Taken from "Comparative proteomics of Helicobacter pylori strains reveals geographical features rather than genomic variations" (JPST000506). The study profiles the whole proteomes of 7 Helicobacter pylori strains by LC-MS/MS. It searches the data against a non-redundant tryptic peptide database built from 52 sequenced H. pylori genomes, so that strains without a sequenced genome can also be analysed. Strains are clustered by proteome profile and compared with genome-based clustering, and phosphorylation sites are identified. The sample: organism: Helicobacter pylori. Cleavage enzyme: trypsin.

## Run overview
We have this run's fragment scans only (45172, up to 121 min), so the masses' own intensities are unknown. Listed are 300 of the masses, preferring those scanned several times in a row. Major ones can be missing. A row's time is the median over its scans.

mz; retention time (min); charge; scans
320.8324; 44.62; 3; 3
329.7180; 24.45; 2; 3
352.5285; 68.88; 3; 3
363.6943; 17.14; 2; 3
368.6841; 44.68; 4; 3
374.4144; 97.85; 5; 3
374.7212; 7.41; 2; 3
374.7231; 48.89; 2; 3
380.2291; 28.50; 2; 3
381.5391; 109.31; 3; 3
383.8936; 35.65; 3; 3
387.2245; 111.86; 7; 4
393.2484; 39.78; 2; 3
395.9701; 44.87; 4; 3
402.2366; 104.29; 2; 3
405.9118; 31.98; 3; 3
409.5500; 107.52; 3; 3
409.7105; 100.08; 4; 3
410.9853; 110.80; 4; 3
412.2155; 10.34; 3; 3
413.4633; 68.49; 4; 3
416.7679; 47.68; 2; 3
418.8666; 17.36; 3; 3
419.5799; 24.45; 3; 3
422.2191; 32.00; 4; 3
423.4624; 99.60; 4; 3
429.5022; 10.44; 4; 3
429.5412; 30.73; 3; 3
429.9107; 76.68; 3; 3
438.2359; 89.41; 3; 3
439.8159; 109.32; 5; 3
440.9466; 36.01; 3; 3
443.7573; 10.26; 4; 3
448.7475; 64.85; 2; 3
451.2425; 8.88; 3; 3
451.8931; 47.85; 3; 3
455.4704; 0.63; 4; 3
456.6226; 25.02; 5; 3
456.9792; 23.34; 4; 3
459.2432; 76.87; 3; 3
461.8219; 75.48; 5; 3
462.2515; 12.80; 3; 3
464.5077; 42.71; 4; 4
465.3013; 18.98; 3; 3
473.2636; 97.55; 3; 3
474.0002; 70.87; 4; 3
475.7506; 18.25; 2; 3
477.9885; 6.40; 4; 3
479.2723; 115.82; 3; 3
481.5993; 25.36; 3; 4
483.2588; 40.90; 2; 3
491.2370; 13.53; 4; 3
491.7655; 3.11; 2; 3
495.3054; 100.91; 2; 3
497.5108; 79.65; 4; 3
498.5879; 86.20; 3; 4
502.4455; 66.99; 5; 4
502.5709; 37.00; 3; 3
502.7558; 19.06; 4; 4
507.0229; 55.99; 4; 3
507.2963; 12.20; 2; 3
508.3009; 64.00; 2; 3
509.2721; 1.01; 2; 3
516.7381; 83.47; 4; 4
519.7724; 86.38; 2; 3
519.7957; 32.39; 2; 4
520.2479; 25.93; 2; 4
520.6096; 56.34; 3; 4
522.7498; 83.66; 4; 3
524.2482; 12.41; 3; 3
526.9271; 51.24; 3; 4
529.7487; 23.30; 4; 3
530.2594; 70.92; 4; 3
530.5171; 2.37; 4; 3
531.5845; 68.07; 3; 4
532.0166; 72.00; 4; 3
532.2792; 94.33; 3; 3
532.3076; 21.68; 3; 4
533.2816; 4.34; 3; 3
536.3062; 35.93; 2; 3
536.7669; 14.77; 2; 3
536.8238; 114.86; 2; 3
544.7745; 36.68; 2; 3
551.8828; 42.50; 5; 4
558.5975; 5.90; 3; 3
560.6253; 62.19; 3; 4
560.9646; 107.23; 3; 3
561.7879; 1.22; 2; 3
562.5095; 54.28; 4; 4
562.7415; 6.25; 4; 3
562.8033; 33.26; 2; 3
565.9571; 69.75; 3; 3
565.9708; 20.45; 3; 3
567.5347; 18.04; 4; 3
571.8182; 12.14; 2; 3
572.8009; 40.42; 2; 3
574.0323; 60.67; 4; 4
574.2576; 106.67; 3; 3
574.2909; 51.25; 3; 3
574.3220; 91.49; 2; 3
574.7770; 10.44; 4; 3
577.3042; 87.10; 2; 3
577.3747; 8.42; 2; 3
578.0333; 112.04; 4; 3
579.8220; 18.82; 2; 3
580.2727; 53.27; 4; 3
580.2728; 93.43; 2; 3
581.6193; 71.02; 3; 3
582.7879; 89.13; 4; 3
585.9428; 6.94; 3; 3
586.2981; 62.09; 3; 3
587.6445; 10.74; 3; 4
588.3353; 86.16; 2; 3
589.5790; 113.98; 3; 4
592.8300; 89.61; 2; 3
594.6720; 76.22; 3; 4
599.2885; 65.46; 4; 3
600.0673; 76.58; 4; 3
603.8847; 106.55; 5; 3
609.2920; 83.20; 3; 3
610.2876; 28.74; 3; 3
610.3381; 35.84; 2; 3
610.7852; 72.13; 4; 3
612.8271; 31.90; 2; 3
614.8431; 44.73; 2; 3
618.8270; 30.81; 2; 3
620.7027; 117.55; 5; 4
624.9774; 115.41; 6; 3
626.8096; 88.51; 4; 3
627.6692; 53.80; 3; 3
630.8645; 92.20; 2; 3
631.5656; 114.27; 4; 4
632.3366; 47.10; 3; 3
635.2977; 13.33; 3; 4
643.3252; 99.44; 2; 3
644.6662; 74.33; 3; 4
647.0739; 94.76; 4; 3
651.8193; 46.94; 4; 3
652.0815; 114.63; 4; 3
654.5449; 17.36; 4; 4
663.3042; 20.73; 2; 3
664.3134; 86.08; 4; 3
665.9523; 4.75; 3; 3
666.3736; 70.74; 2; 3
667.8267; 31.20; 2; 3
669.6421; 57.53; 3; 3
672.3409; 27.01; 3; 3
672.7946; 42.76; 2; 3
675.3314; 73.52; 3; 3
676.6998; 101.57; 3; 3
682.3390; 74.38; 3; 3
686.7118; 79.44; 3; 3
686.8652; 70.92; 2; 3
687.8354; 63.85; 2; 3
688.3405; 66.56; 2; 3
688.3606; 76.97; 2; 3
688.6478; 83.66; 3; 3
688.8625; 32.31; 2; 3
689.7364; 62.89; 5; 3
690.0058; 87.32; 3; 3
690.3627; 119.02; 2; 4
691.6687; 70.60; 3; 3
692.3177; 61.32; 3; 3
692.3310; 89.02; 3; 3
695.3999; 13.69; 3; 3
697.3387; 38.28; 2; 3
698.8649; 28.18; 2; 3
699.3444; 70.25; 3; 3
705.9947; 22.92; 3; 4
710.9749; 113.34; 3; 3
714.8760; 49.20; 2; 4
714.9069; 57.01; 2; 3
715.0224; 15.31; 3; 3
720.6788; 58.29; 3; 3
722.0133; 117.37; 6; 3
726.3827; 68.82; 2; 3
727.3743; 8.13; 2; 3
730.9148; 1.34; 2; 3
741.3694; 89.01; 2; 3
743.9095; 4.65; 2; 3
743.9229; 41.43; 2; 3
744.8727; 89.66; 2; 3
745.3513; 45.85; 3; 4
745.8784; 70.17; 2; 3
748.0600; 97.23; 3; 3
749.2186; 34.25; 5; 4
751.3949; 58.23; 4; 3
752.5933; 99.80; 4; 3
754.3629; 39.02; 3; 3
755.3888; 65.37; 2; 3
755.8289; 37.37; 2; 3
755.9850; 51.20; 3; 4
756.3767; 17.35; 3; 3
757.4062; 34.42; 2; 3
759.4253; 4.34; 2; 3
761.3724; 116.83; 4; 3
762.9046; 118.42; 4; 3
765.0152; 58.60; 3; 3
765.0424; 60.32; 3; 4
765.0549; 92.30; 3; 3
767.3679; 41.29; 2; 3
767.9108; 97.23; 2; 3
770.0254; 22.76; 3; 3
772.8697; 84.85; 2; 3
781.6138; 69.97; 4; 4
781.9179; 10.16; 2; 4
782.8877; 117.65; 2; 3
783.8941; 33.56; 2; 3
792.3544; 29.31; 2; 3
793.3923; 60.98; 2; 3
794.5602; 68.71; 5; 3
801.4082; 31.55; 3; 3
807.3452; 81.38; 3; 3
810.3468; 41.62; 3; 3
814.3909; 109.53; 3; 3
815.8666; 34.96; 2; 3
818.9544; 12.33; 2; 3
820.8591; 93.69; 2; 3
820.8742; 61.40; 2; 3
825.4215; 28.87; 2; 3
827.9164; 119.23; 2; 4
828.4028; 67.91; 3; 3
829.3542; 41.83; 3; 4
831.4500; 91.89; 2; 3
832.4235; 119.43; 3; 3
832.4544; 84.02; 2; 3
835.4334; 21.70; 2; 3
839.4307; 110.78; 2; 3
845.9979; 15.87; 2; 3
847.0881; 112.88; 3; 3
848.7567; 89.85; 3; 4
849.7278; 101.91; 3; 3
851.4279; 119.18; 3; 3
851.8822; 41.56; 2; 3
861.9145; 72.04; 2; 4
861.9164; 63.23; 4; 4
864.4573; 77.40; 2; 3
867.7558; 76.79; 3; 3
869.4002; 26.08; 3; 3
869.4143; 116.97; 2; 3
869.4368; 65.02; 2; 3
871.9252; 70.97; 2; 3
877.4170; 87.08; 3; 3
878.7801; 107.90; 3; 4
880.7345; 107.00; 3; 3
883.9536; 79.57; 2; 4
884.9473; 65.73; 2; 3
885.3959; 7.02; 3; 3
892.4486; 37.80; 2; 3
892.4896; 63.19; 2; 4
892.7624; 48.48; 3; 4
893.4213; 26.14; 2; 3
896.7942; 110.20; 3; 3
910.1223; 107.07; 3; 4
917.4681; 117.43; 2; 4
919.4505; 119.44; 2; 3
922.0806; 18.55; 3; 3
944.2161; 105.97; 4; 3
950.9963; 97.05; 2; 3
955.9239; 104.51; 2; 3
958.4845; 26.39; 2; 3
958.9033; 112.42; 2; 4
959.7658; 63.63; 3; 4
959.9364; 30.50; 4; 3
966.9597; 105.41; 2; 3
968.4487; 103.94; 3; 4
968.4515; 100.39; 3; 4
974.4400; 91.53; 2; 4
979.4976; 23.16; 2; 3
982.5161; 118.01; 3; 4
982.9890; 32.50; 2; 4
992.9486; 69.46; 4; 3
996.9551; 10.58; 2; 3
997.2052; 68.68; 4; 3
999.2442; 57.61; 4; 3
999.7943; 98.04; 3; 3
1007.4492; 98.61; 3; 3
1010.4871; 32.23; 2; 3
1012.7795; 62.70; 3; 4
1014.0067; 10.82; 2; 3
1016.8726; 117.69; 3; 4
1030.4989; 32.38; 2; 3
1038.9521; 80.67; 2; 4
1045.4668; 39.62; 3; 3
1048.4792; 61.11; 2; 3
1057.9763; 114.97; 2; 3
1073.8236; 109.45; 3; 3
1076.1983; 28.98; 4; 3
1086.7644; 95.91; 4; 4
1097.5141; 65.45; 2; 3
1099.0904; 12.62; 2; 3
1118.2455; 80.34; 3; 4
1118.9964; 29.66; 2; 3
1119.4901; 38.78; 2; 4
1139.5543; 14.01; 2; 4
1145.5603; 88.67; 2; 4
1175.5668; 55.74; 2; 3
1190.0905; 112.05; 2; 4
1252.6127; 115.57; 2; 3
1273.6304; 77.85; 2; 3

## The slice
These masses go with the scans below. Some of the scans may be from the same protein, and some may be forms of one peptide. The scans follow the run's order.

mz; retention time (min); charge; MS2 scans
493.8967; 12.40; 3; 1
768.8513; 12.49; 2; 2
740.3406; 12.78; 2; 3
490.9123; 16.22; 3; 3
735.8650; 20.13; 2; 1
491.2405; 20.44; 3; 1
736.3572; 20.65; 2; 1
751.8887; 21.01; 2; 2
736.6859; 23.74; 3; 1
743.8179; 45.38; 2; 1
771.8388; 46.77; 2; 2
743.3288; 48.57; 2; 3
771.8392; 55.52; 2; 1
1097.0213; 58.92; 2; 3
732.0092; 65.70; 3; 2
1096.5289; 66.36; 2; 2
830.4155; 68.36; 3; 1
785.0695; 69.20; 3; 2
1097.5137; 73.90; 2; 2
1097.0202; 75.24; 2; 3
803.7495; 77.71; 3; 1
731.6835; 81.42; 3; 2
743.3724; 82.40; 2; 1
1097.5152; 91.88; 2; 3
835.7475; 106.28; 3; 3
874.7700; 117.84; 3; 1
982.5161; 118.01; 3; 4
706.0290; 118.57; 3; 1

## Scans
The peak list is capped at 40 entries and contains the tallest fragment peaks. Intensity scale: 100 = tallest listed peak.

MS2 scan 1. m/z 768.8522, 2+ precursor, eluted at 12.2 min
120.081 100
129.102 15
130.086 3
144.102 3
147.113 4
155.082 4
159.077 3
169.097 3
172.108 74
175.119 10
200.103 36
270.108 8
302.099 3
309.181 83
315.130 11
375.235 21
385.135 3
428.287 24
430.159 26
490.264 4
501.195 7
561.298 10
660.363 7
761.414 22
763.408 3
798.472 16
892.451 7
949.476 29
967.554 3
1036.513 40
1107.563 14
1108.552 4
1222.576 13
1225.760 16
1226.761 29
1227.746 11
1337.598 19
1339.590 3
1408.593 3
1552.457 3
Fragment matches: 159.08 [internal AS], 172.11 [a2], 175.12 [y1], 200.10 [b2], 302.10 [internal ADD], 315.13 [b3], 375.24 [y3], 430.16 [b4], 490.26 [y4], 501.20 [b5], 561.30 [y5], 660.36 [y6], 761.41 [y7], 892.45 [y8], 949.48 [y9], 1036.51 [y10], 1107.56 [y11], 1222.58 [y12], 1337.60 [y13]
Rank 1: (cam)-AADDASGMTVADSLR [70%]
Protein: Flagellin A (flaA, P0A0S1), if the peptide is right

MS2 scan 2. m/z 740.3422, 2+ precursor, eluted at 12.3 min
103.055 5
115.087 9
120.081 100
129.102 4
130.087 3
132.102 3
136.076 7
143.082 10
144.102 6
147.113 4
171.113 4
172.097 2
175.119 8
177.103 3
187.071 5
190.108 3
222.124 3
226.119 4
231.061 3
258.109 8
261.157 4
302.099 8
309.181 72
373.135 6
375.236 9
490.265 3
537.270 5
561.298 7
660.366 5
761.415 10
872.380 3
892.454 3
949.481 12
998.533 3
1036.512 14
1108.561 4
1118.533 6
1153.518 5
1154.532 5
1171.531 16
Fragment matches: 115.09 [a2], 143.08 [b2], 175.12 [y1], 258.11 [b3], 302.10 [internal ADD], 373.14 [b4], 375.24 [y3], 490.27 [y4], 561.30 [y5], 660.37 [y6], 761.42 [y7], 892.45 [y8], 949.48 [y9], 1036.51 [y10]
Rank 1: AADDASGMTVADSLR [99%]
Protein: Flagellin A (flaA, P0A0S1)

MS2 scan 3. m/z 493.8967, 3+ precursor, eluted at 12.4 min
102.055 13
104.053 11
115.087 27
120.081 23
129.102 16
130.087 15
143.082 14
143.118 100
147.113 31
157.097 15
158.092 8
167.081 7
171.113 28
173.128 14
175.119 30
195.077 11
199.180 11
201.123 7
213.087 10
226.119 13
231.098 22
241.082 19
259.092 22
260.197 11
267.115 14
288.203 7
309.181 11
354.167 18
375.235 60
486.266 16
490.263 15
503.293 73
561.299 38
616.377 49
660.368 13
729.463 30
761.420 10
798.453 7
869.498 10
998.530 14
The same neutral mass as scan 2, in a different charge state and at about the same time. Recurring here: scan 2's b2, y1, y3, y4, y5, y6 and y7.
Fragment matches: 104.05 [imm. M], 115.09 [a2], 143.08 [b2], 158.09 [y1-NH3], 175.12 [y1], 288.20 [y2], 375.24 [y3], 490.26 [y4], 561.30 [y5], 660.37 [y6], 761.42 [y7]
Rank 1: AADDASGMTVADSLR [99%]
Protein: Flagellin A (flaA, P0A0S1)

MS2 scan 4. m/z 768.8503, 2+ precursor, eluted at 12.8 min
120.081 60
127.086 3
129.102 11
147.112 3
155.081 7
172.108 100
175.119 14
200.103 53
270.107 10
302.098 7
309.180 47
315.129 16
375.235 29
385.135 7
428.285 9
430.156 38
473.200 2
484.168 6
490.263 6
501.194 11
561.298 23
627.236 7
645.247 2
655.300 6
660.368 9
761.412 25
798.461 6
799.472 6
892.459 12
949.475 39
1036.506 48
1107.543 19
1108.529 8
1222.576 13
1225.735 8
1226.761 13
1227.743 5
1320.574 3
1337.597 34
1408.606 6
Compared with scan 2, the neutral mass is about 57.02 Da heavier. Recurring here: scan 2's y3, y4, y5, y6, y7, y8, y9 and y10. Shifted by that mass: that scan's b2 to 200.10, b3 to 315.13, b4 to 430.16.
Fragment matches: 172.11 [a2], 175.12 [y1], 200.10 [b2], 302.10 [internal ADD], 315.13 [b3], 375.24 [y3], 430.16 [b4], 473.20 [a5], 490.26 [y4], 501.19 [b5], 561.30 [y5], 627.24 [b7-H2O], 645.25 [b7], 660.37 [y6], 761.41 [y7], 892.46 [y8], 949.48 [y9], 1036.51 [y10], 1107.54 [y11], 1222.58 [y12], 1320.57 [y13-NH3], 1337.60 [y13]
Rank 1: (cam)-AADDASGMTVADSLR [70%]
Protein: Flagellin A (flaA, P0A0S1), if the peptide is right

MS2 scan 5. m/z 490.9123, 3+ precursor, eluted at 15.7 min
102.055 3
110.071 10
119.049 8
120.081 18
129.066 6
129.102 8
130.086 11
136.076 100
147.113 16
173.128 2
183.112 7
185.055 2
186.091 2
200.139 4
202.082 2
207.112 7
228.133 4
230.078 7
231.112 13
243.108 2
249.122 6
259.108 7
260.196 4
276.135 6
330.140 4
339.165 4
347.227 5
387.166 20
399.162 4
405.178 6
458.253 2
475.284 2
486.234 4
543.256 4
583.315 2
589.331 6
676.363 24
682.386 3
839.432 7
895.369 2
Fragment matches: 102.06 [a1], 120.08 [imm. F], 129.07 [internal GA], 129.10 [y1-H2O], 130.09 [y1-NH3], 136.08 [imm. Y], 147.11 [y1], 200.14 [internal QV-CO], 202.08 [internal SN], 228.13 [internal QV], 243.11 [internal NQ], 249.12 [a2], 259.11 [b2-H2O], 260.20 [y2], 276.14 [internal FQ], 330.14 [internal SNQ], 347.23 [y3], 387.17 [b3-H2O], 405.18 [b3], 458.25 [y4-NH3], 475.28 [y4], 486.23 [b4-H2O], 543.26 [b5-H2O], 589.33 [y5], 676.36 [y6], 839.43 [y7]
Rank 1: EFQVGAYSNQSIK [99%]
Protein: Flagellin A (flaA, P0A0S1)

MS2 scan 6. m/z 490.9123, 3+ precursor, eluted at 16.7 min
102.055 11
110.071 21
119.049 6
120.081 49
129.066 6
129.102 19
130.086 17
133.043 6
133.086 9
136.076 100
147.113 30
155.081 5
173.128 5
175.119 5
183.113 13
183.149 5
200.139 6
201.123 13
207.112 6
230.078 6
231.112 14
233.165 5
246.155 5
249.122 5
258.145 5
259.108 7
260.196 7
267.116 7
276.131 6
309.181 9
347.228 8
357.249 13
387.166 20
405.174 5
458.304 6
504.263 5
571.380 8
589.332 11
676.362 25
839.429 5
The same precursor as scan 5. Shared peaks include that scan's b3, y1, y2, y3, y5, y6 and y7.
Fragment matches: 102.06 [a1], 120.08 [imm. F], 129.07 [internal GA], 129.10 [y1-H2O], 130.09 [y1-NH3], 136.08 [imm. Y], 147.11 [y1], 173.13 [internal SI-CO], 183.11 [internal SI-H2O], 201.12 [internal SI], 249.12 [a2], 259.11 [b2-H2O], 260.20 [y2], 276.13 [internal FQ], 347.23 [y3], 387.17 [b3-H2O], 405.17 [b3], 589.33 [y5], 676.36 [y6], 839.43 [y7]
Rank 1: EFQVGAYSNQSIK [99%]
Protein: Flagellin A (flaA, P0A0S1)

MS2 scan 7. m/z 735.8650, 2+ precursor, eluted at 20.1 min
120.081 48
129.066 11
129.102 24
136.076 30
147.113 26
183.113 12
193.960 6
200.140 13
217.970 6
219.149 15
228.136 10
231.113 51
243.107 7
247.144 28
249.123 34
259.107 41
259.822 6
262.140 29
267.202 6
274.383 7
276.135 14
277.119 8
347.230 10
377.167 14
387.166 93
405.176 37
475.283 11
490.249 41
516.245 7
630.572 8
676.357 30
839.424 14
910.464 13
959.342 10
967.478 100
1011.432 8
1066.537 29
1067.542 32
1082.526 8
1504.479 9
Same neutral mass as scan 5, in a different charge state, but 4 min later. Shared peaks include that scan's b3, y1, y3, y4, y6 and y7.
Fragment matches: 120.08 [imm. F], 129.07 [internal GA], 129.10 [y1-H2O], 136.08 [imm. Y], 147.11 [y1], 243.11 [internal NQ], 249.12 [a2], 259.11 [b2-H2O], 276.14 [internal FQ], 277.12 [b2], 347.23 [y3], 387.17 [b3-H2O], 405.18 [b3], 475.28 [y4], 676.36 [y6], 839.42 [y7], 910.46 [y8], 967.48 [y9], 1066.54 [y10], 1067.54 [y10 13C]
Rank 1: EFQVGAYSNQSIK [99%]
Protein: Flagellin A (flaA, P0A0S1)

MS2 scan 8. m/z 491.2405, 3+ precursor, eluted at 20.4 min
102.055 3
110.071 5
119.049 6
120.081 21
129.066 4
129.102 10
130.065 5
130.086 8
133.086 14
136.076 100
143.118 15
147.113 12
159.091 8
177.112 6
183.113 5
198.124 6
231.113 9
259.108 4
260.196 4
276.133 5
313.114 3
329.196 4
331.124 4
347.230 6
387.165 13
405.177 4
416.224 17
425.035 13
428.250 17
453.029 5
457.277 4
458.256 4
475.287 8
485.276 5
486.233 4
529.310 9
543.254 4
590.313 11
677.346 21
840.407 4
Against scan 7, the neutral mass is about 0.98 Da heavier. Recurring here: scan 7's b3, y1, y3 and y4. Shifted by that mass: scan 7's y6 to 677.35, y7 to 840.41.
Fragment matches: 102.06 [a1], 120.08 [imm. F], 129.07 [internal GA], 129.10 [y1-H2O], 130.09 [y1-NH3], 136.08 [imm. Y], 147.11 [y1], 259.11 [b2-H2O], 260.20 [y2], 276.13 [internal FQ], 313.11 [internal SN(deam)Q-H2O], 331.12 [internal SN(deam)Q], 347.23 [y3], 387.17 [b3-H2O], 405.18 [b3], 457.28 [y4-H2O], 458.26 [y4-NH3], 475.29 [y4], 486.23 [b4-H2O], 543.25 [b5-H2O], 590.31 [y5], 677.35 [y6], 840.41 [y7]
Rank 1: EFQVGAYSN(deam)QSIK [99%]
Protein: Flagellin A (flaA, P0A0S1)

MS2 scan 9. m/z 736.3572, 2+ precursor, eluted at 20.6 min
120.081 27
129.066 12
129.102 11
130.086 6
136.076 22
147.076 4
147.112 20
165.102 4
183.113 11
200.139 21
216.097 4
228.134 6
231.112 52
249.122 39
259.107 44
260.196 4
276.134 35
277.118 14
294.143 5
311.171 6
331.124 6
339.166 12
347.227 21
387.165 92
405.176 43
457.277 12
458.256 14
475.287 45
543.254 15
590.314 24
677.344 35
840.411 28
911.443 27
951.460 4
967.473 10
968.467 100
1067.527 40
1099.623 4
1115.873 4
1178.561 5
Same neutral mass as scan 8, in a different charge state and at about the same time. Recurring here: that scan's b3, y1, y2, y3, y4, y5, y6 and y7.
Fragment matches: 120.08 [imm. F], 129.07 [internal GA], 129.10 [y1-H2O], 130.09 [y1-NH3], 136.08 [imm. Y], 147.11 [y1], 200.14 [internal QV-CO], 216.10 [internal QS], 228.13 [internal QV], 249.12 [a2], 259.11 [b2-H2O], 260.20 [y2], 276.13 [internal FQ], 277.12 [b2], 331.12 [internal SN(deam)Q], 347.23 [y3], 387.17 [b3-H2O], 405.18 [b3], 457.28 [y4-H2O], 458.26 [y4-NH3], 475.29 [y4], 543.25 [b5-H2O], 590.31 [y5], 677.34 [y6], 840.41 [y7], 911.44 [y8], 968.47 [y9], 1067.53 [y10], 1178.56 [y11-NH3]
Rank 1: EFQVGAYSN(deam)QSIK [99%]
Protein: Flagellin A (flaA, P0A0S1)

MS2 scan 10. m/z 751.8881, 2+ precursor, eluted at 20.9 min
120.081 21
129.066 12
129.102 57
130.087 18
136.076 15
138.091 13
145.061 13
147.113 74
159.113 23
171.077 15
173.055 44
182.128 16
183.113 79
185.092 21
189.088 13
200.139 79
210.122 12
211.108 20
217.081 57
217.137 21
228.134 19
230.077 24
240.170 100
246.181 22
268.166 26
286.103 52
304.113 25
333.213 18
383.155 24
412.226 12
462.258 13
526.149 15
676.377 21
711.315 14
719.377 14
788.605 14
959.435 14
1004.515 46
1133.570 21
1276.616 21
Fragment matches: 129.10 [y1-H2O], 130.09 [y1-NH3], 147.11 [y1], 200.14 [a2], 210.12 [b2-H2O], 211.11 [b2-NH3], 228.13 [b2], 246.18 [y2], 333.21 [y3], 383.16 [b4-NH3], 462.26 [y4], 1004.52 [y9]
Rank 1: QVDGVNDVTLESVK [99%]
Protein: Flagellin A (flaA, P0A0S1)

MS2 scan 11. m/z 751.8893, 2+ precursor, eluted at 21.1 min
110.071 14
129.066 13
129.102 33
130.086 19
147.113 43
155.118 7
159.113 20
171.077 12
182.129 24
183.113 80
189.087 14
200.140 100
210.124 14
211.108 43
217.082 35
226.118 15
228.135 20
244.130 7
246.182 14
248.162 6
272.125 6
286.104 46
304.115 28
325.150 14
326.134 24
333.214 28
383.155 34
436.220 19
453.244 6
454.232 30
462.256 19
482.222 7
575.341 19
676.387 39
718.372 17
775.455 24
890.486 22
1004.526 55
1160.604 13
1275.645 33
Same precursor as scan 10 and at about the same time. The peaks in common include scan 10's b2, y1, y2, y3, y4 and y9.
Fragment matches: 129.10 [y1-H2O], 130.09 [y1-NH3], 147.11 [y1], 189.09 [internal ES-CO], 200.14 [a2], 210.12 [b2-H2O], 211.11 [b2-NH3], 217.08 [internal ES], 228.14 [b2], 246.18 [y2], 272.13 [internal VDG], 325.15 [b3-H2O], 326.13 [b3-NH3], 333.21 [y3], 383.16 [b4-NH3], 462.26 [y4], 482.22 [b5-NH3], 575.34 [y5], 676.39 [y6], 775.46 [y7], 890.49 [y8], 1004.53 [y9], 1275.65 [y12]
Rank 1: QVDGVNDVTLESVK [99%]
Protein: Flagellin A (flaA, P0A0S1)

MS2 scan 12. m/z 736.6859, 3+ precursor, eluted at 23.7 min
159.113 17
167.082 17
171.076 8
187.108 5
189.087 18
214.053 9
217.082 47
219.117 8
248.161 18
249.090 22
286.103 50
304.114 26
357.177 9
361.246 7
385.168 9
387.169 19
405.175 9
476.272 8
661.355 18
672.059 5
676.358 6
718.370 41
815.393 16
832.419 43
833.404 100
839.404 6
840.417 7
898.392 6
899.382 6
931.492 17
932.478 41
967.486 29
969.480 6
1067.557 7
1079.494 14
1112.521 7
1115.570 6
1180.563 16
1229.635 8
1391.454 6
Fragment matches: 159.11 [internal SV-CO], 187.11 [internal SV], 189.09 [a2], 217.08 [b2], 248.16 [y2], 249.09 [internal TM(ox)], 286.10 [b3-H2O], 304.11 [b3], 357.18 [internal QDL], 361.25 [y3], 385.17 [b4-H2O], 476.27 [y4], 661.36 [y6], 718.37 [y7], 815.39 [y8-NH3], 832.42 [y8], 898.39 [b10-H2O], 899.38 [b10-NH3], 931.49 [y9], 1112.52 [b12-H2O], 1115.57 [y11-CH4SO]
Rank 1: TDSVSNGPSALTM(ox)VNGGQDLTK [90%]
Protein: Flagellin A (flaA, P0A0S1)

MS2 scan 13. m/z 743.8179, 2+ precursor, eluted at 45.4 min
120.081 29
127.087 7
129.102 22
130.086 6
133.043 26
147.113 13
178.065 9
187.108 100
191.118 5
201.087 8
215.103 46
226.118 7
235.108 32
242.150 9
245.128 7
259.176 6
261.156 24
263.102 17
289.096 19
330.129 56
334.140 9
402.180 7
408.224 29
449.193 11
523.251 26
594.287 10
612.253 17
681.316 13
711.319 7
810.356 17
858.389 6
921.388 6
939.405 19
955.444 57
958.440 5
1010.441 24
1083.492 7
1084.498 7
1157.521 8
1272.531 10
Fragment matches: 120.08 [imm. F], 129.10 [y1-H2O], 130.09 [y1-NH3], 147.11 [y1], 187.11 [a2], 201.09 [internal AE], 215.10 [b2], 235.11 [internal DF-CO], 261.16 [y2], 263.10 [internal DF], 330.13 [b3], 334.14 [internal DFA], 408.22 [y3], 523.25 [y4], 594.29 [y5], 681.32 [y6], 810.36 [y7], 921.39 [y8-H2O], 939.41 [y8], 1010.44 [y9], 1272.53 [y11]
Rank 1: DVDFAEESAN(deam)FNK [99%]
Protein: Flagellin A (flaA, P0A0S1)

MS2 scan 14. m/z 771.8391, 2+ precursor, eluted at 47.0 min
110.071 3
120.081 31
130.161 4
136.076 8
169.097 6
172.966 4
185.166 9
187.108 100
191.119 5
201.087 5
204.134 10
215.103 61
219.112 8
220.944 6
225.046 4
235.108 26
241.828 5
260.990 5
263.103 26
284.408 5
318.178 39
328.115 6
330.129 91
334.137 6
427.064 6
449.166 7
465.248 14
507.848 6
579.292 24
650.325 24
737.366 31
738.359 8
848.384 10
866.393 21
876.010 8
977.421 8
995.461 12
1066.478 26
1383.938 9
Fragment matches: no ion series assigned
Rank 1: no peptide assigned

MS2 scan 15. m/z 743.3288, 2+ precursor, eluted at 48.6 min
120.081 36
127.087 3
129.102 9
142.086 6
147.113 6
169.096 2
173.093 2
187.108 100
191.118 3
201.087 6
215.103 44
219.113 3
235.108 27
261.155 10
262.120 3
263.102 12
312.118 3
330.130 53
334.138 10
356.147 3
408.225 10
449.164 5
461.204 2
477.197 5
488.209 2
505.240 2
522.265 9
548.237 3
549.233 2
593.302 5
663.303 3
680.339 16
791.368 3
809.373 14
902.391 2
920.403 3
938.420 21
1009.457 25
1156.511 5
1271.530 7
Against scan 13, this peptide measures about 0.98 Da lighter. Shared peaks include scan 13's b2, b3, y1, y2 and y3. Moved by the same mass: scan 13's y4 to 522.27, y5 to 593.30, y6 to 680.34, y7 to 809.37, y8 to 938.42.
Fragment matches: 120.08 [imm. F], 129.10 [y1-H2O], 147.11 [y1], 173.09 [internal AE-CO], 187.11 [a2], 191.12 [internal FA-CO], 201.09 [internal AE], 215.10 [b2], 219.11 [internal FA], 235.11 [internal DF-CO], 261.16 [y2], 262.12 [internal NF], 263.10 [internal DF], 312.12 [b3-H2O], 330.13 [b3], 334.14 [internal DFA], 408.23 [y3], 461.20 [y8-NH3++], 477.20 [b4], 505.24 [y9++], 522.27 [y4], 548.24 [b5], 593.30 [y5], 663.30 [y6-NH3], 680.34 [y6], 791.37 [y7-H2O], 809.37 [y7], 920.40 [y8-H2O], 938.42 [y8], 1009.46 [y9], 1156.51 [y10]
Rank 1: DVDFAEESANFNK [99%]
Protein: Flagellin A (flaA, P0A0S1)

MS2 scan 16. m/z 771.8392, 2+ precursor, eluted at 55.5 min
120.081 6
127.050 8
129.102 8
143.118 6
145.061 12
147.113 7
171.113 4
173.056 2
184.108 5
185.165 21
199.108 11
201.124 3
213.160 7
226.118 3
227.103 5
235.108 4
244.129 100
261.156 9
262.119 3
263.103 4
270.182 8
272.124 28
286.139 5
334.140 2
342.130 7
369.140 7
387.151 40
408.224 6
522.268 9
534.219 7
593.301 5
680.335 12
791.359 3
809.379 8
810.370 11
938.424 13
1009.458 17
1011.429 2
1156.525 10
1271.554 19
Against scan 15, the neutral mass is about 57.02 Da heavier. Recurring here: scan 15's y3, y4, y5, y6, y7, y8, y9 and y10. Moved by the same mass: scan 15's b2 to 272.12, b3 to 387.15, b4 to 534.22.
Fragment matches: 120.08 [imm. F], 129.10 [y1-H2O], 145.06 [a1], 147.11 [y1], 173.06 [b1], 235.11 [internal DF-CO], 244.13 [a2], 261.16 [y2], 262.12 [internal NF], 263.10 [internal DF], 272.12 [b2], 334.14 [internal DFA], 369.14 [b3-H2O], 387.15 [b3], 408.22 [y3], 522.27 [y4], 534.22 [b4], 593.30 [y5], 680.34 [y6], 809.38 [y7], 938.42 [y8], 1009.46 [y9], 1156.53 [y10], 1271.55 [y11]
Rank 1: (cam)-DVDFAEESANFNK [75%] / D(cam)VDFAEESANFNK [15%]
Protein: Flagellin A (flaA, P0A0S1)

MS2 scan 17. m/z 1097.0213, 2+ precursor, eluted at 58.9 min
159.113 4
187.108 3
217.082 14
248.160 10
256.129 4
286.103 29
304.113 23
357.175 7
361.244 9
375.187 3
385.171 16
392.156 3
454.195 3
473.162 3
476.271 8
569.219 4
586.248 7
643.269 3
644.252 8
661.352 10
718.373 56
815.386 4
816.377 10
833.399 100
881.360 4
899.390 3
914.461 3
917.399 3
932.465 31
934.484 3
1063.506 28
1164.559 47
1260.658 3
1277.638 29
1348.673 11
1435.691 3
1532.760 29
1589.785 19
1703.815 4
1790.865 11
Fragment matches: 217.08 [b2], 248.16 [y2], 256.13 [internal PSA], 286.10 [b3-H2O], 304.11 [b3], 357.18 [internal QDL], 361.24 [y3], 385.17 [b4-H2O], 476.27 [y4], 644.25 [b7-H2O], 661.35 [y6], 718.37 [y7], 815.39 [y8-NH3], 914.46 [y9-NH3], 1703.82 [y17], 1790.87 [y18]
Rank 1: TDSVSDGPSALTMVNGGQDLTK [90%]
Protein: Flagellin A (flaA, P0A0S1) (or a close relative)

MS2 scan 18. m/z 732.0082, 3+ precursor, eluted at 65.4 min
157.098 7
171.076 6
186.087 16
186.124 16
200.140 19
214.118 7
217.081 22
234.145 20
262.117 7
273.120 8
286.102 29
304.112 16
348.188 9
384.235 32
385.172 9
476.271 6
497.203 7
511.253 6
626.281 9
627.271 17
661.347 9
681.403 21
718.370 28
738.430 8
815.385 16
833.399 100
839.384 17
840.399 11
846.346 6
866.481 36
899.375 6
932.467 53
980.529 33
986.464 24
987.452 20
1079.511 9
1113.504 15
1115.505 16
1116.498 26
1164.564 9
Against scan 17, the neutral mass is about 0.97 Da heavier. The peaks in common include that scan's b2, b3, y4, y6 and y7.
Fragment matches: 186.09 [internal GQ], 217.08 [b2], 286.10 [b3-H2O], 304.11 [b3], 385.17 [b4-H2O], 476.27 [y4], 661.35 [y6], 718.37 [y7], 815.39 [y8-H2O], 833.40 [y8], 846.35 [b9], 899.38 [b10-H2O], 932.47 [y9], 1113.50 [b12-H2O], 1164.56 [y11]
Rank 1: TDSVSDGPSALTMVN(deam)GGQDLTK [90%]
Protein: Flagellin A (flaA, P0A0S1) (or a close relative)

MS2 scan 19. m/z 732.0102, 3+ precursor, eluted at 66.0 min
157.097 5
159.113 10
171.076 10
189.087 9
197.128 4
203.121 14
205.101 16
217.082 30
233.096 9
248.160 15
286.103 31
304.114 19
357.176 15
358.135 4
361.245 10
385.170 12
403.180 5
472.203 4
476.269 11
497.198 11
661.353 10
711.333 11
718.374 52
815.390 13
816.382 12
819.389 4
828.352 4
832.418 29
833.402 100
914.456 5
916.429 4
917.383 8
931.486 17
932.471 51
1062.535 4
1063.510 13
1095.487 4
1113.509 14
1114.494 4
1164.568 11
Same precursor as scan 18. Shared peaks include that scan's b2, b3, y4, y6, y7, y8, y9 and y11.
Fragment matches: 189.09 [a2], 205.10 [internal TM-CO], 217.08 [b2], 233.10 [internal TM], 248.16 [y2], 286.10 [b3-H2O], 304.11 [b3], 357.18 [internal QDL], 358.14 [internal N(deam)GGQ], 361.25 [y3], 385.17 [b4-H2O], 403.18 [b4], 472.20 [b5-H2O], 476.27 [y4], 661.35 [y6], 718.37 [y7], 815.39 [y8-H2O], 816.38 [y8-NH3], 833.40 [y8], 914.46 [y9-H2O], 917.38 [b10], 932.47 [y9], 1063.51 [y10], 1113.51 [b12-H2O], 1164.57 [y11]
Rank 1: TDSVSDGPSALTMVN(deam)GGQDLTK [98%]
Protein: Flagellin A (flaA, P0A0S1) (or a close relative)

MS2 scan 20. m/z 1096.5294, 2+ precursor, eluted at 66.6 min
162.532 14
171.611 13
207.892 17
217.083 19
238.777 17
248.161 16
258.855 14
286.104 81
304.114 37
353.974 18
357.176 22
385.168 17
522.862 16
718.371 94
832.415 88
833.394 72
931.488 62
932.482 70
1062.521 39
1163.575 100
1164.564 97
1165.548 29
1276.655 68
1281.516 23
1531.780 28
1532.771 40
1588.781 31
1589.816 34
Compared with scan 12, the neutral mass is about 15.99 Da lighter. Recurring here: scan 12's b2, b3, y2, y7, y8 and y9.
Fragment matches: 217.08 [b2], 248.16 [y2], 286.10 [b3-H2O], 304.11 [b3], 357.18 [internal QDL], 385.17 [b4-H2O], 718.37 [y7], 832.42 [y8], 931.49 [y9], 1062.52 [y10], 1163.58 [y11], 1276.66 [y12], 1531.78 [y15], 1532.77 [y15 13C], 1588.78 [y16]
Rank 1: TDSVSNGPSALTMVNGGQDLTK [99%]
Protein: Flagellin A (flaA, P0A0S1)

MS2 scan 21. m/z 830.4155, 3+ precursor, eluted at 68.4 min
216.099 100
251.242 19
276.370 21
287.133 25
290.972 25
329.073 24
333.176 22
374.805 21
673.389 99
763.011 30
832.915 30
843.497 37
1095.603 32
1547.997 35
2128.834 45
Fragment matches: 216.10 [b2], 287.13 [b3], 333.18 [y3], 673.39 [y6], 843.50 [y8]
Rank 1: SQASSLGQAIANTNDGMGIIQVADK [60%]
Protein: Flagellin A (flaA, P0A0S1), if the peptide is right

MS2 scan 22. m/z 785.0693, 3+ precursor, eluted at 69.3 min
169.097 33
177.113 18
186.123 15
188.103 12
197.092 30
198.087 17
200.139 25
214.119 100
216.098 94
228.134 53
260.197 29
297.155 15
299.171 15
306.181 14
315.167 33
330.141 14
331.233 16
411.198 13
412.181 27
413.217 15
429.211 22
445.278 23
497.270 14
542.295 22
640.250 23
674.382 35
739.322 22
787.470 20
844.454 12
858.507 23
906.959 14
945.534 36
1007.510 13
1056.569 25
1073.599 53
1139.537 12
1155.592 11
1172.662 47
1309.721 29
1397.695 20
Fragment matches: 186.12 [a2], 188.10 [internal NT-CO], 197.09 [b2-NH3], 198.09 [internal NT-H2O], 200.14 [internal NI-CO], 214.12 [b2], 216.10 [internal NT], 228.13 [internal NI], 260.20 [y2], 297.16 [b3-H2O], 299.17 [internal NAL], 315.17 [b3], 330.14 [internal NTN], 331.23 [y3], 411.20 [b4-H2O], 412.18 [b4-NH3], 429.21 [b4], 445.28 [y4], 542.30 [b5], 674.38 [y6], 787.47 [y7], 858.51 [y8], 945.53 [y9], 1056.57 [y10-NH3], 1073.60 [y10], 1172.66 [y11], 1309.72 [y12]
Rank 1: VNTNIN(deam)AMNAHVQSALTQNALK [50%] / VNTNINAMN(deam)AHVQSALTQNALK [45%]
Protein: Flagellin A (flaA, P0A0S1)

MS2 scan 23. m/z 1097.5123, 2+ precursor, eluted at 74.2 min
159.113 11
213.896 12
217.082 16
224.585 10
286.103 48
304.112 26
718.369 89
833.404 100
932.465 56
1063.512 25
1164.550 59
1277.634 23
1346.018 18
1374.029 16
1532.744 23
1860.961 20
Same neutral mass as scan 19, at another charge, but 8 min later. Recurring here: scan 19's b2, b3, y7, y8, y9, y10 and y11.
Fragment matches: 217.08 [b2], 286.10 [b3-H2O], 304.11 [b3], 718.37 [y7], 833.40 [y8], 932.47 [y9], 1063.51 [y10], 1164.55 [y11], 1277.63 [y12], 1532.74 [y15]
Rank 1: TDSVSDGPSALTMVN(deam)GGQDLTK [90%]
Protein: Flagellin A (flaA, P0A0S1) (or a close relative)

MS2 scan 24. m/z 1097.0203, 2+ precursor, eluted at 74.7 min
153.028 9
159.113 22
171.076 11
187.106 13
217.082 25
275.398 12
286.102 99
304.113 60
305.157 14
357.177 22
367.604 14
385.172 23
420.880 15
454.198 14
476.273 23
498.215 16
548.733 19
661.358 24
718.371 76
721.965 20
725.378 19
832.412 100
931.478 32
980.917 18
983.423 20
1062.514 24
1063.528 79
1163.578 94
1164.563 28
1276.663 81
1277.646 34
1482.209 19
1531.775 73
The same precursor as scan 17, but 16 min later. The peaks in common include scan 17's b2, b3, y4, y6 and y7.
Fragment matches: 159.11 [internal SV-CO], 187.11 [internal SV], 217.08 [b2], 286.10 [b3-H2O], 304.11 [b3], 357.18 [internal QDL], 385.17 [b4-H2O], 476.27 [y4], 661.36 [y6], 718.37 [y7], 832.41 [y8], 931.48 [y9], 1062.51 [y10], 1163.58 [y11], 1276.66 [y12], 1531.78 [y15]
Rank 1: TDSVSDGPSALTMVNGGQDLTK [99%]
Protein: Flagellin A (flaA, P0A0S1) (or a close relative)

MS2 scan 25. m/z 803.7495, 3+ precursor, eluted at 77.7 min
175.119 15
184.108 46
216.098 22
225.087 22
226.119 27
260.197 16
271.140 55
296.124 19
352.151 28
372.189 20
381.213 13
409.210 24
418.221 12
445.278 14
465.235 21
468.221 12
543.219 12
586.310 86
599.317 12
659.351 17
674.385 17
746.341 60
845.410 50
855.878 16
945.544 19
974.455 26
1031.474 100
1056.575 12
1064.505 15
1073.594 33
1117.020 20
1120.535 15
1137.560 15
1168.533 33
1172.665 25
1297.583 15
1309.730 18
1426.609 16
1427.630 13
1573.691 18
Fragment matches: 260.20 [y2], 271.14 [b2], 372.19 [b3], 445.28 [y4], 468.22 [b4-H2O], 599.32 [b5], 674.39 [y6], 945.54 [y9], 1056.58 [y10-NH3], 1073.59 [y10], 1172.67 [y11], 1309.73 [y12]
Rank 1: (cam)-VNTNINAMNAHVQSALTQNALK [40%]
Protein: Flagellin A (flaA, P0A0S1), if the peptide is right

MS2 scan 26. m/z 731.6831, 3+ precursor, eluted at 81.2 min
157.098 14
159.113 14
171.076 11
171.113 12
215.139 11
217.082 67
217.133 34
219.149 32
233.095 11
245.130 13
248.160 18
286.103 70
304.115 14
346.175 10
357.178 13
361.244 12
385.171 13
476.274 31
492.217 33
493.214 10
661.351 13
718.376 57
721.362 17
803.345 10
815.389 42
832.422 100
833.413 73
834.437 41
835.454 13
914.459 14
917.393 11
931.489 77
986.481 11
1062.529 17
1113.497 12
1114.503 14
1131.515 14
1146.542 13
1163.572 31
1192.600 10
The same neutral mass as scan 17, at another charge, but 22 min later. Recurring here: scan 17's b2, b3, y2, y3, y4, y6 and y7.
Fragment matches: 215.14 [internal LT], 217.08 [b2], 233.10 [internal TM], 248.16 [y2], 286.10 [b3-H2O], 304.12 [b3], 357.18 [internal QDL], 361.24 [y3], 385.17 [b4-H2O], 476.27 [y4], 661.35 [y6], 718.38 [y7], 815.39 [y8-NH3], 832.42 [y8], 914.46 [y9-NH3], 917.39 [b10], 931.49 [y9], 1062.53 [y10], 1113.50 [b12-H2O], 1114.50 [b12-H2O 13C], 1131.52 [b12], 1146.54 [y11-NH3], 1163.57 [y11]
Rank 1: TDSVSDGPSALTMVNGGQDLTK [99%]
Protein: Flagellin A (flaA, P0A0S1) (or a close relative)

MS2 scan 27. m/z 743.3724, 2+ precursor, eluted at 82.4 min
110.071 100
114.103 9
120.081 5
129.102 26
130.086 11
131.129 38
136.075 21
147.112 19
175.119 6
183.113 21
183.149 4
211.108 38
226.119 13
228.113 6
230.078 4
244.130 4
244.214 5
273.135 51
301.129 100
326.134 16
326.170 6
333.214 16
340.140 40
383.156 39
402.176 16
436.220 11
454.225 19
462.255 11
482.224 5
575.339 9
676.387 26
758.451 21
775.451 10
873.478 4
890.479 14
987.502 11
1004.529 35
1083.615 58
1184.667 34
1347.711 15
Against scan 10, this peptide measures about 17.03 Da lighter. Shared peaks include scan 10's y1, y3, y4 and y9. Moved by the same mass: scan 10's b2 to 211.11.
Fragment matches: 129.10 [y1-H2O], 130.09 [y1-NH3], 147.11 [y1], 183.11 [a2], 211.11 [b2], 326.13 [b3], 333.21 [y3], 383.16 [b4], 462.26 [y4], 482.22 [b5], 575.34 [y5], 676.39 [y6], 775.45 [y7], 890.48 [y8], 987.50 [y9-NH3], 1004.53 [y9]
Rank 1: (pyro)-QVDGVNDVTLESVK [99%]
Protein: Flagellin A (flaA, P0A0S1)
Looks chimeric with: HYTPLDIASQAIR, 2+, precursor 742.90. Ions: 175.12 [y1], 301.13 [b2], 402.18 [b3], 758.45 [y7], 873.48 [y8], 1083.62 [y10], 1184.67 [y11]

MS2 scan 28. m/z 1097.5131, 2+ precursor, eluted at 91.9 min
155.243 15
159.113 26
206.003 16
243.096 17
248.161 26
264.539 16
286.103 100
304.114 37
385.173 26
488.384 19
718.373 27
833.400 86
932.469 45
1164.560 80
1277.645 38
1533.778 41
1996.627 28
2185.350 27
The same precursor as scan 23, but 18 min later. The peaks in common include that scan's b3, y7, y8, y9, y11 and y12.
Fragment matches: 248.16 [y2], 286.10 [b3-H2O], 304.11 [b3], 385.17 [b4-H2O], 718.37 [y7], 833.40 [y8], 932.47 [y9], 1164.56 [y11], 1277.65 [y12]
Rank 1: TDSVSDGPSALTMVN(deam)GGQDLTK [90%]
Protein: Flagellin A (flaA, P0A0S1) (or a close relative)

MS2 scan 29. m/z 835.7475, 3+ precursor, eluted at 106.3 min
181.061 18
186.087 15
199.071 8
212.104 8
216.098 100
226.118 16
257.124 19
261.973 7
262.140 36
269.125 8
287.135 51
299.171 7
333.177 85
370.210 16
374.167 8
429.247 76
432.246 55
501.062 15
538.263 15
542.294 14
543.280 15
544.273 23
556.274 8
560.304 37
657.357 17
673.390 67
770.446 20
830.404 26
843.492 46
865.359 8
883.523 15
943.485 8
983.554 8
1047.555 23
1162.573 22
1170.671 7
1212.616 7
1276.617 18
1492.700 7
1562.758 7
Fragment matches: 186.09 [internal GQ], 199.07 [b2-NH3], 216.10 [b2], 257.12 [internal GQA], 262.14 [y2], 269.13 [b3-H2O], 287.14 [b3], 299.17 [internal LGQ], 333.18 [y3], 370.21 [internal LGQA], 374.17 [b4], 432.25 [y4], 542.29 [y5-H2O], 543.28 [y5-NH3], 556.27 [b6-H2O], 560.30 [y5], 673.39 [y6], 830.40 [b9], 843.49 [y8], 943.49 [b10], 983.55 [y10-CH4SO], 1047.56 [y10], 1162.57 [y11], 1212.62 [y12-CH4SO], 1276.62 [y12], 1562.76 [y15]
Rank 1: SQASSLGQAIANTNDGM(ox)GIIQVADK [99%]
Protein: Flagellin A (flaA, P0A0S1)

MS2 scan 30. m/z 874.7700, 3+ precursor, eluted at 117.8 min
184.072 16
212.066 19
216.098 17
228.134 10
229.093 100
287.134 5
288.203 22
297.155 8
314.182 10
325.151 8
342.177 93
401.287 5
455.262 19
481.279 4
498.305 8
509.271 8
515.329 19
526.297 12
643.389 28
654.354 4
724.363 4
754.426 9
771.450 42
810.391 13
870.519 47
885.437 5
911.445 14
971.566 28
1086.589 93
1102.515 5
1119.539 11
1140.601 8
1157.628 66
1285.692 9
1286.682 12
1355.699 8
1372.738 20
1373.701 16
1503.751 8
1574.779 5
Fragment matches: 212.07 [b2-NH3], 216.10 [internal QS], 228.13 [internal NI], 229.09 [b2], 287.13 [internal AQS], 288.20 [y2], 314.18 [a3], 325.15 [b3-NH3], 342.18 [b3], 401.29 [y3], 455.26 [b4], 498.31 [y4-NH3], 509.27 [b5-NH3], 515.33 [y4], 526.30 [b5], 643.39 [y5], 654.35 [b6], 724.36 [b7-NH3], 754.43 [y6-NH3], 771.45 [y6], 870.52 [y7], 885.44 [b9], 971.57 [y8], 1086.59 [y9], 1102.52 [b11-NH3], 1119.54 [b11], 1140.60 [y10-NH3], 1157.63 [y10], 1285.69 [y11], 1355.70 [y12-NH3], 1372.74 [y12], 1503.75 [y13], 1574.78 [y14]
Rank 1: NNILAQSGSYAMSQAN(deam)TVQQNILR [99%]
Protein: Flagellin A (flaA, P0A0S1)

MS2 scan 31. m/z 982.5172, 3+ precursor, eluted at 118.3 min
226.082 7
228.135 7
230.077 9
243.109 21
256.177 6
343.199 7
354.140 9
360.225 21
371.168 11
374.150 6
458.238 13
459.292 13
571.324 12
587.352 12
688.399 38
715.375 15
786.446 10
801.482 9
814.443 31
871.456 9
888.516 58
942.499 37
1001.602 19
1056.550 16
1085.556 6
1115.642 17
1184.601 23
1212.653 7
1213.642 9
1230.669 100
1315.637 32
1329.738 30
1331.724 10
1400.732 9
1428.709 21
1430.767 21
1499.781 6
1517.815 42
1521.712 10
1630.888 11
Fragment matches: 228.14 [internal VQ], 230.08 [internal N(deam)N], 243.11 [internal QN], 256.18 [b2], 343.20 [y3-NH3], 360.23 [y3], 371.17 [internal QNQ], 374.15 [internal NQM], 458.24 [b4], 459.29 [y4], 571.32 [b5], 587.35 [y5], 688.40 [y6], 715.38 [b7], 786.45 [a8], 801.48 [y7], 814.44 [b8], 888.52 [y8], 942.50 [b9], 1001.60 [y9], 1056.55 [b10], 1115.64 [y10], 1184.60 [b11], 1212.65 [y11-H2O], 1213.64 [y11-NH3], 1230.67 [y11], 1315.64 [b12], 1329.74 [y12], 1517.82 [y14], 1630.89 [y15]
Rank 1: VRSDLGSVQNQMISTVN(deam)NISITQVNVK [95%] / VRSDLGSVQNQMISTVNN(deam)ISITQVNVK [5%]
Protein: Flagellin A (flaA, P0A0S1)

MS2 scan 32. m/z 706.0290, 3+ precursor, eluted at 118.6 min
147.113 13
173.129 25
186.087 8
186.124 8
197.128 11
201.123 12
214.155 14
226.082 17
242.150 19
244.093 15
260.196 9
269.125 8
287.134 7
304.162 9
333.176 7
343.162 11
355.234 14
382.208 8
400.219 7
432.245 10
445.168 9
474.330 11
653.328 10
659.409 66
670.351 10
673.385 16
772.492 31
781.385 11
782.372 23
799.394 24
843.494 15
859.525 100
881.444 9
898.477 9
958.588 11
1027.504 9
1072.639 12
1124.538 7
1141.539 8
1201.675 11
Against scan 29, the neutral mass is about 389.16 Da lighter. Recurring here: that scan's y3, y4, y6 and y8.
Fragment matches: 147.11 [y1], 173.13 [a2], 201.12 [b2], 333.18 [y3], 432.25 [y4], 673.39 [y6], 843.49 [y8], 1124.54 [b12-H2O]
Rank 1: SLGQAIANTNDGMGIIQVADK [90%]
Protein: Flagellin A (flaA, P0A0S1)

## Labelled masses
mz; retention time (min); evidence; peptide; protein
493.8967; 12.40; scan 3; AADDASGMTVADSLR; flaA
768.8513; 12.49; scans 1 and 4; (cam)-AADDASGMTVADSLR (uncertain); flaA, if the peptide is right
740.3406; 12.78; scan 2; AADDASGMTVADSLR; flaA
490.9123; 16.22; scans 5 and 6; EFQVGAYSNQSIK; flaA
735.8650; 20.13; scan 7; EFQVGAYSNQSIK; flaA
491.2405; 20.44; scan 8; EFQVGAYSN(deam)QSIK; flaA
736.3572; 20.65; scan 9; EFQVGAYSN(deam)QSIK; flaA
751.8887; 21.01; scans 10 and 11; QVDGVNDVTLESVK; flaA
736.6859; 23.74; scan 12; TDSVSNGPSALTM(ox)VNGGQDLTK; flaA
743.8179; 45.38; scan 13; DVDFAEESAN(deam)FNK; flaA
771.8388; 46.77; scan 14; no label; -
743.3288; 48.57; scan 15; DVDFAEESANFNK; flaA
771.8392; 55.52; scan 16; (cam)-DVDFAEESANFNK (site uncertain); flaA
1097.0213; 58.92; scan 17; TDSVSDGPSALTMVNGGQDLTK; flaA (or a close relative)
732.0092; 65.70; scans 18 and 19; TDSVSDGPSALTMVN(deam)GGQDLTK; flaA (or a close relative)
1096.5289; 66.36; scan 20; TDSVSNGPSALTMVNGGQDLTK; flaA
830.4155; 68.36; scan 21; SQASSLGQAIANTNDGMGIIQVADK (uncertain); flaA, if the peptide is right
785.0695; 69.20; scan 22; VNTNIN(deam)AMNAHVQSALTQNALK (site uncertain); flaA
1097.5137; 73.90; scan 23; TDSVSDGPSALTMVN(deam)GGQDLTK; flaA (or a close relative)
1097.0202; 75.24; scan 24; TDSVSDGPSALTMVNGGQDLTK; flaA (or a close relative)
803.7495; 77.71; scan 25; (cam)-VNTNINAMNAHVQSALTQNALK (only a guess); flaA, if the peptide is right
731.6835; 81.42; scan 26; TDSVSDGPSALTMVNGGQDLTK; flaA (or a close relative)
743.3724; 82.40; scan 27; (pyro)-QVDGVNDVTLESVK; flaA
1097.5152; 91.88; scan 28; TDSVSDGPSALTMVN(deam)GGQDLTK; flaA (or a close relative)
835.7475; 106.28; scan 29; SQASSLGQAIANTNDGM(ox)GIIQVADK; flaA
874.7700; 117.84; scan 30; NNILAQSGSYAMSQAN(deam)TVQQNILR; flaA
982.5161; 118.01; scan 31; VRSDLGSVQNQMISTVN(deam)NISITQVNVK (site uncertain); flaA
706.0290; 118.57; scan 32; SLGQAIANTNDGMGIIQVADK; flaA

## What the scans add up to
- Scans 2, 3, 5, 6, 7, 8, 9, 10, 11, 12, 13, 15, 16, 17, 18, 19, 20, 22, 23, 24, 26, 27, 28, 29, 30, 31 and 32: 11 peptides of Flagellin A (flaA, P0A0S1). These scans cover residues 5-26, 41-80, 146-158, 192-205, 311-332, 437-463 and 471-507 of its 510 residues. 1 of the peptides could also come from a close relative. Scans 1, 4, 21 and 25 may belong here too.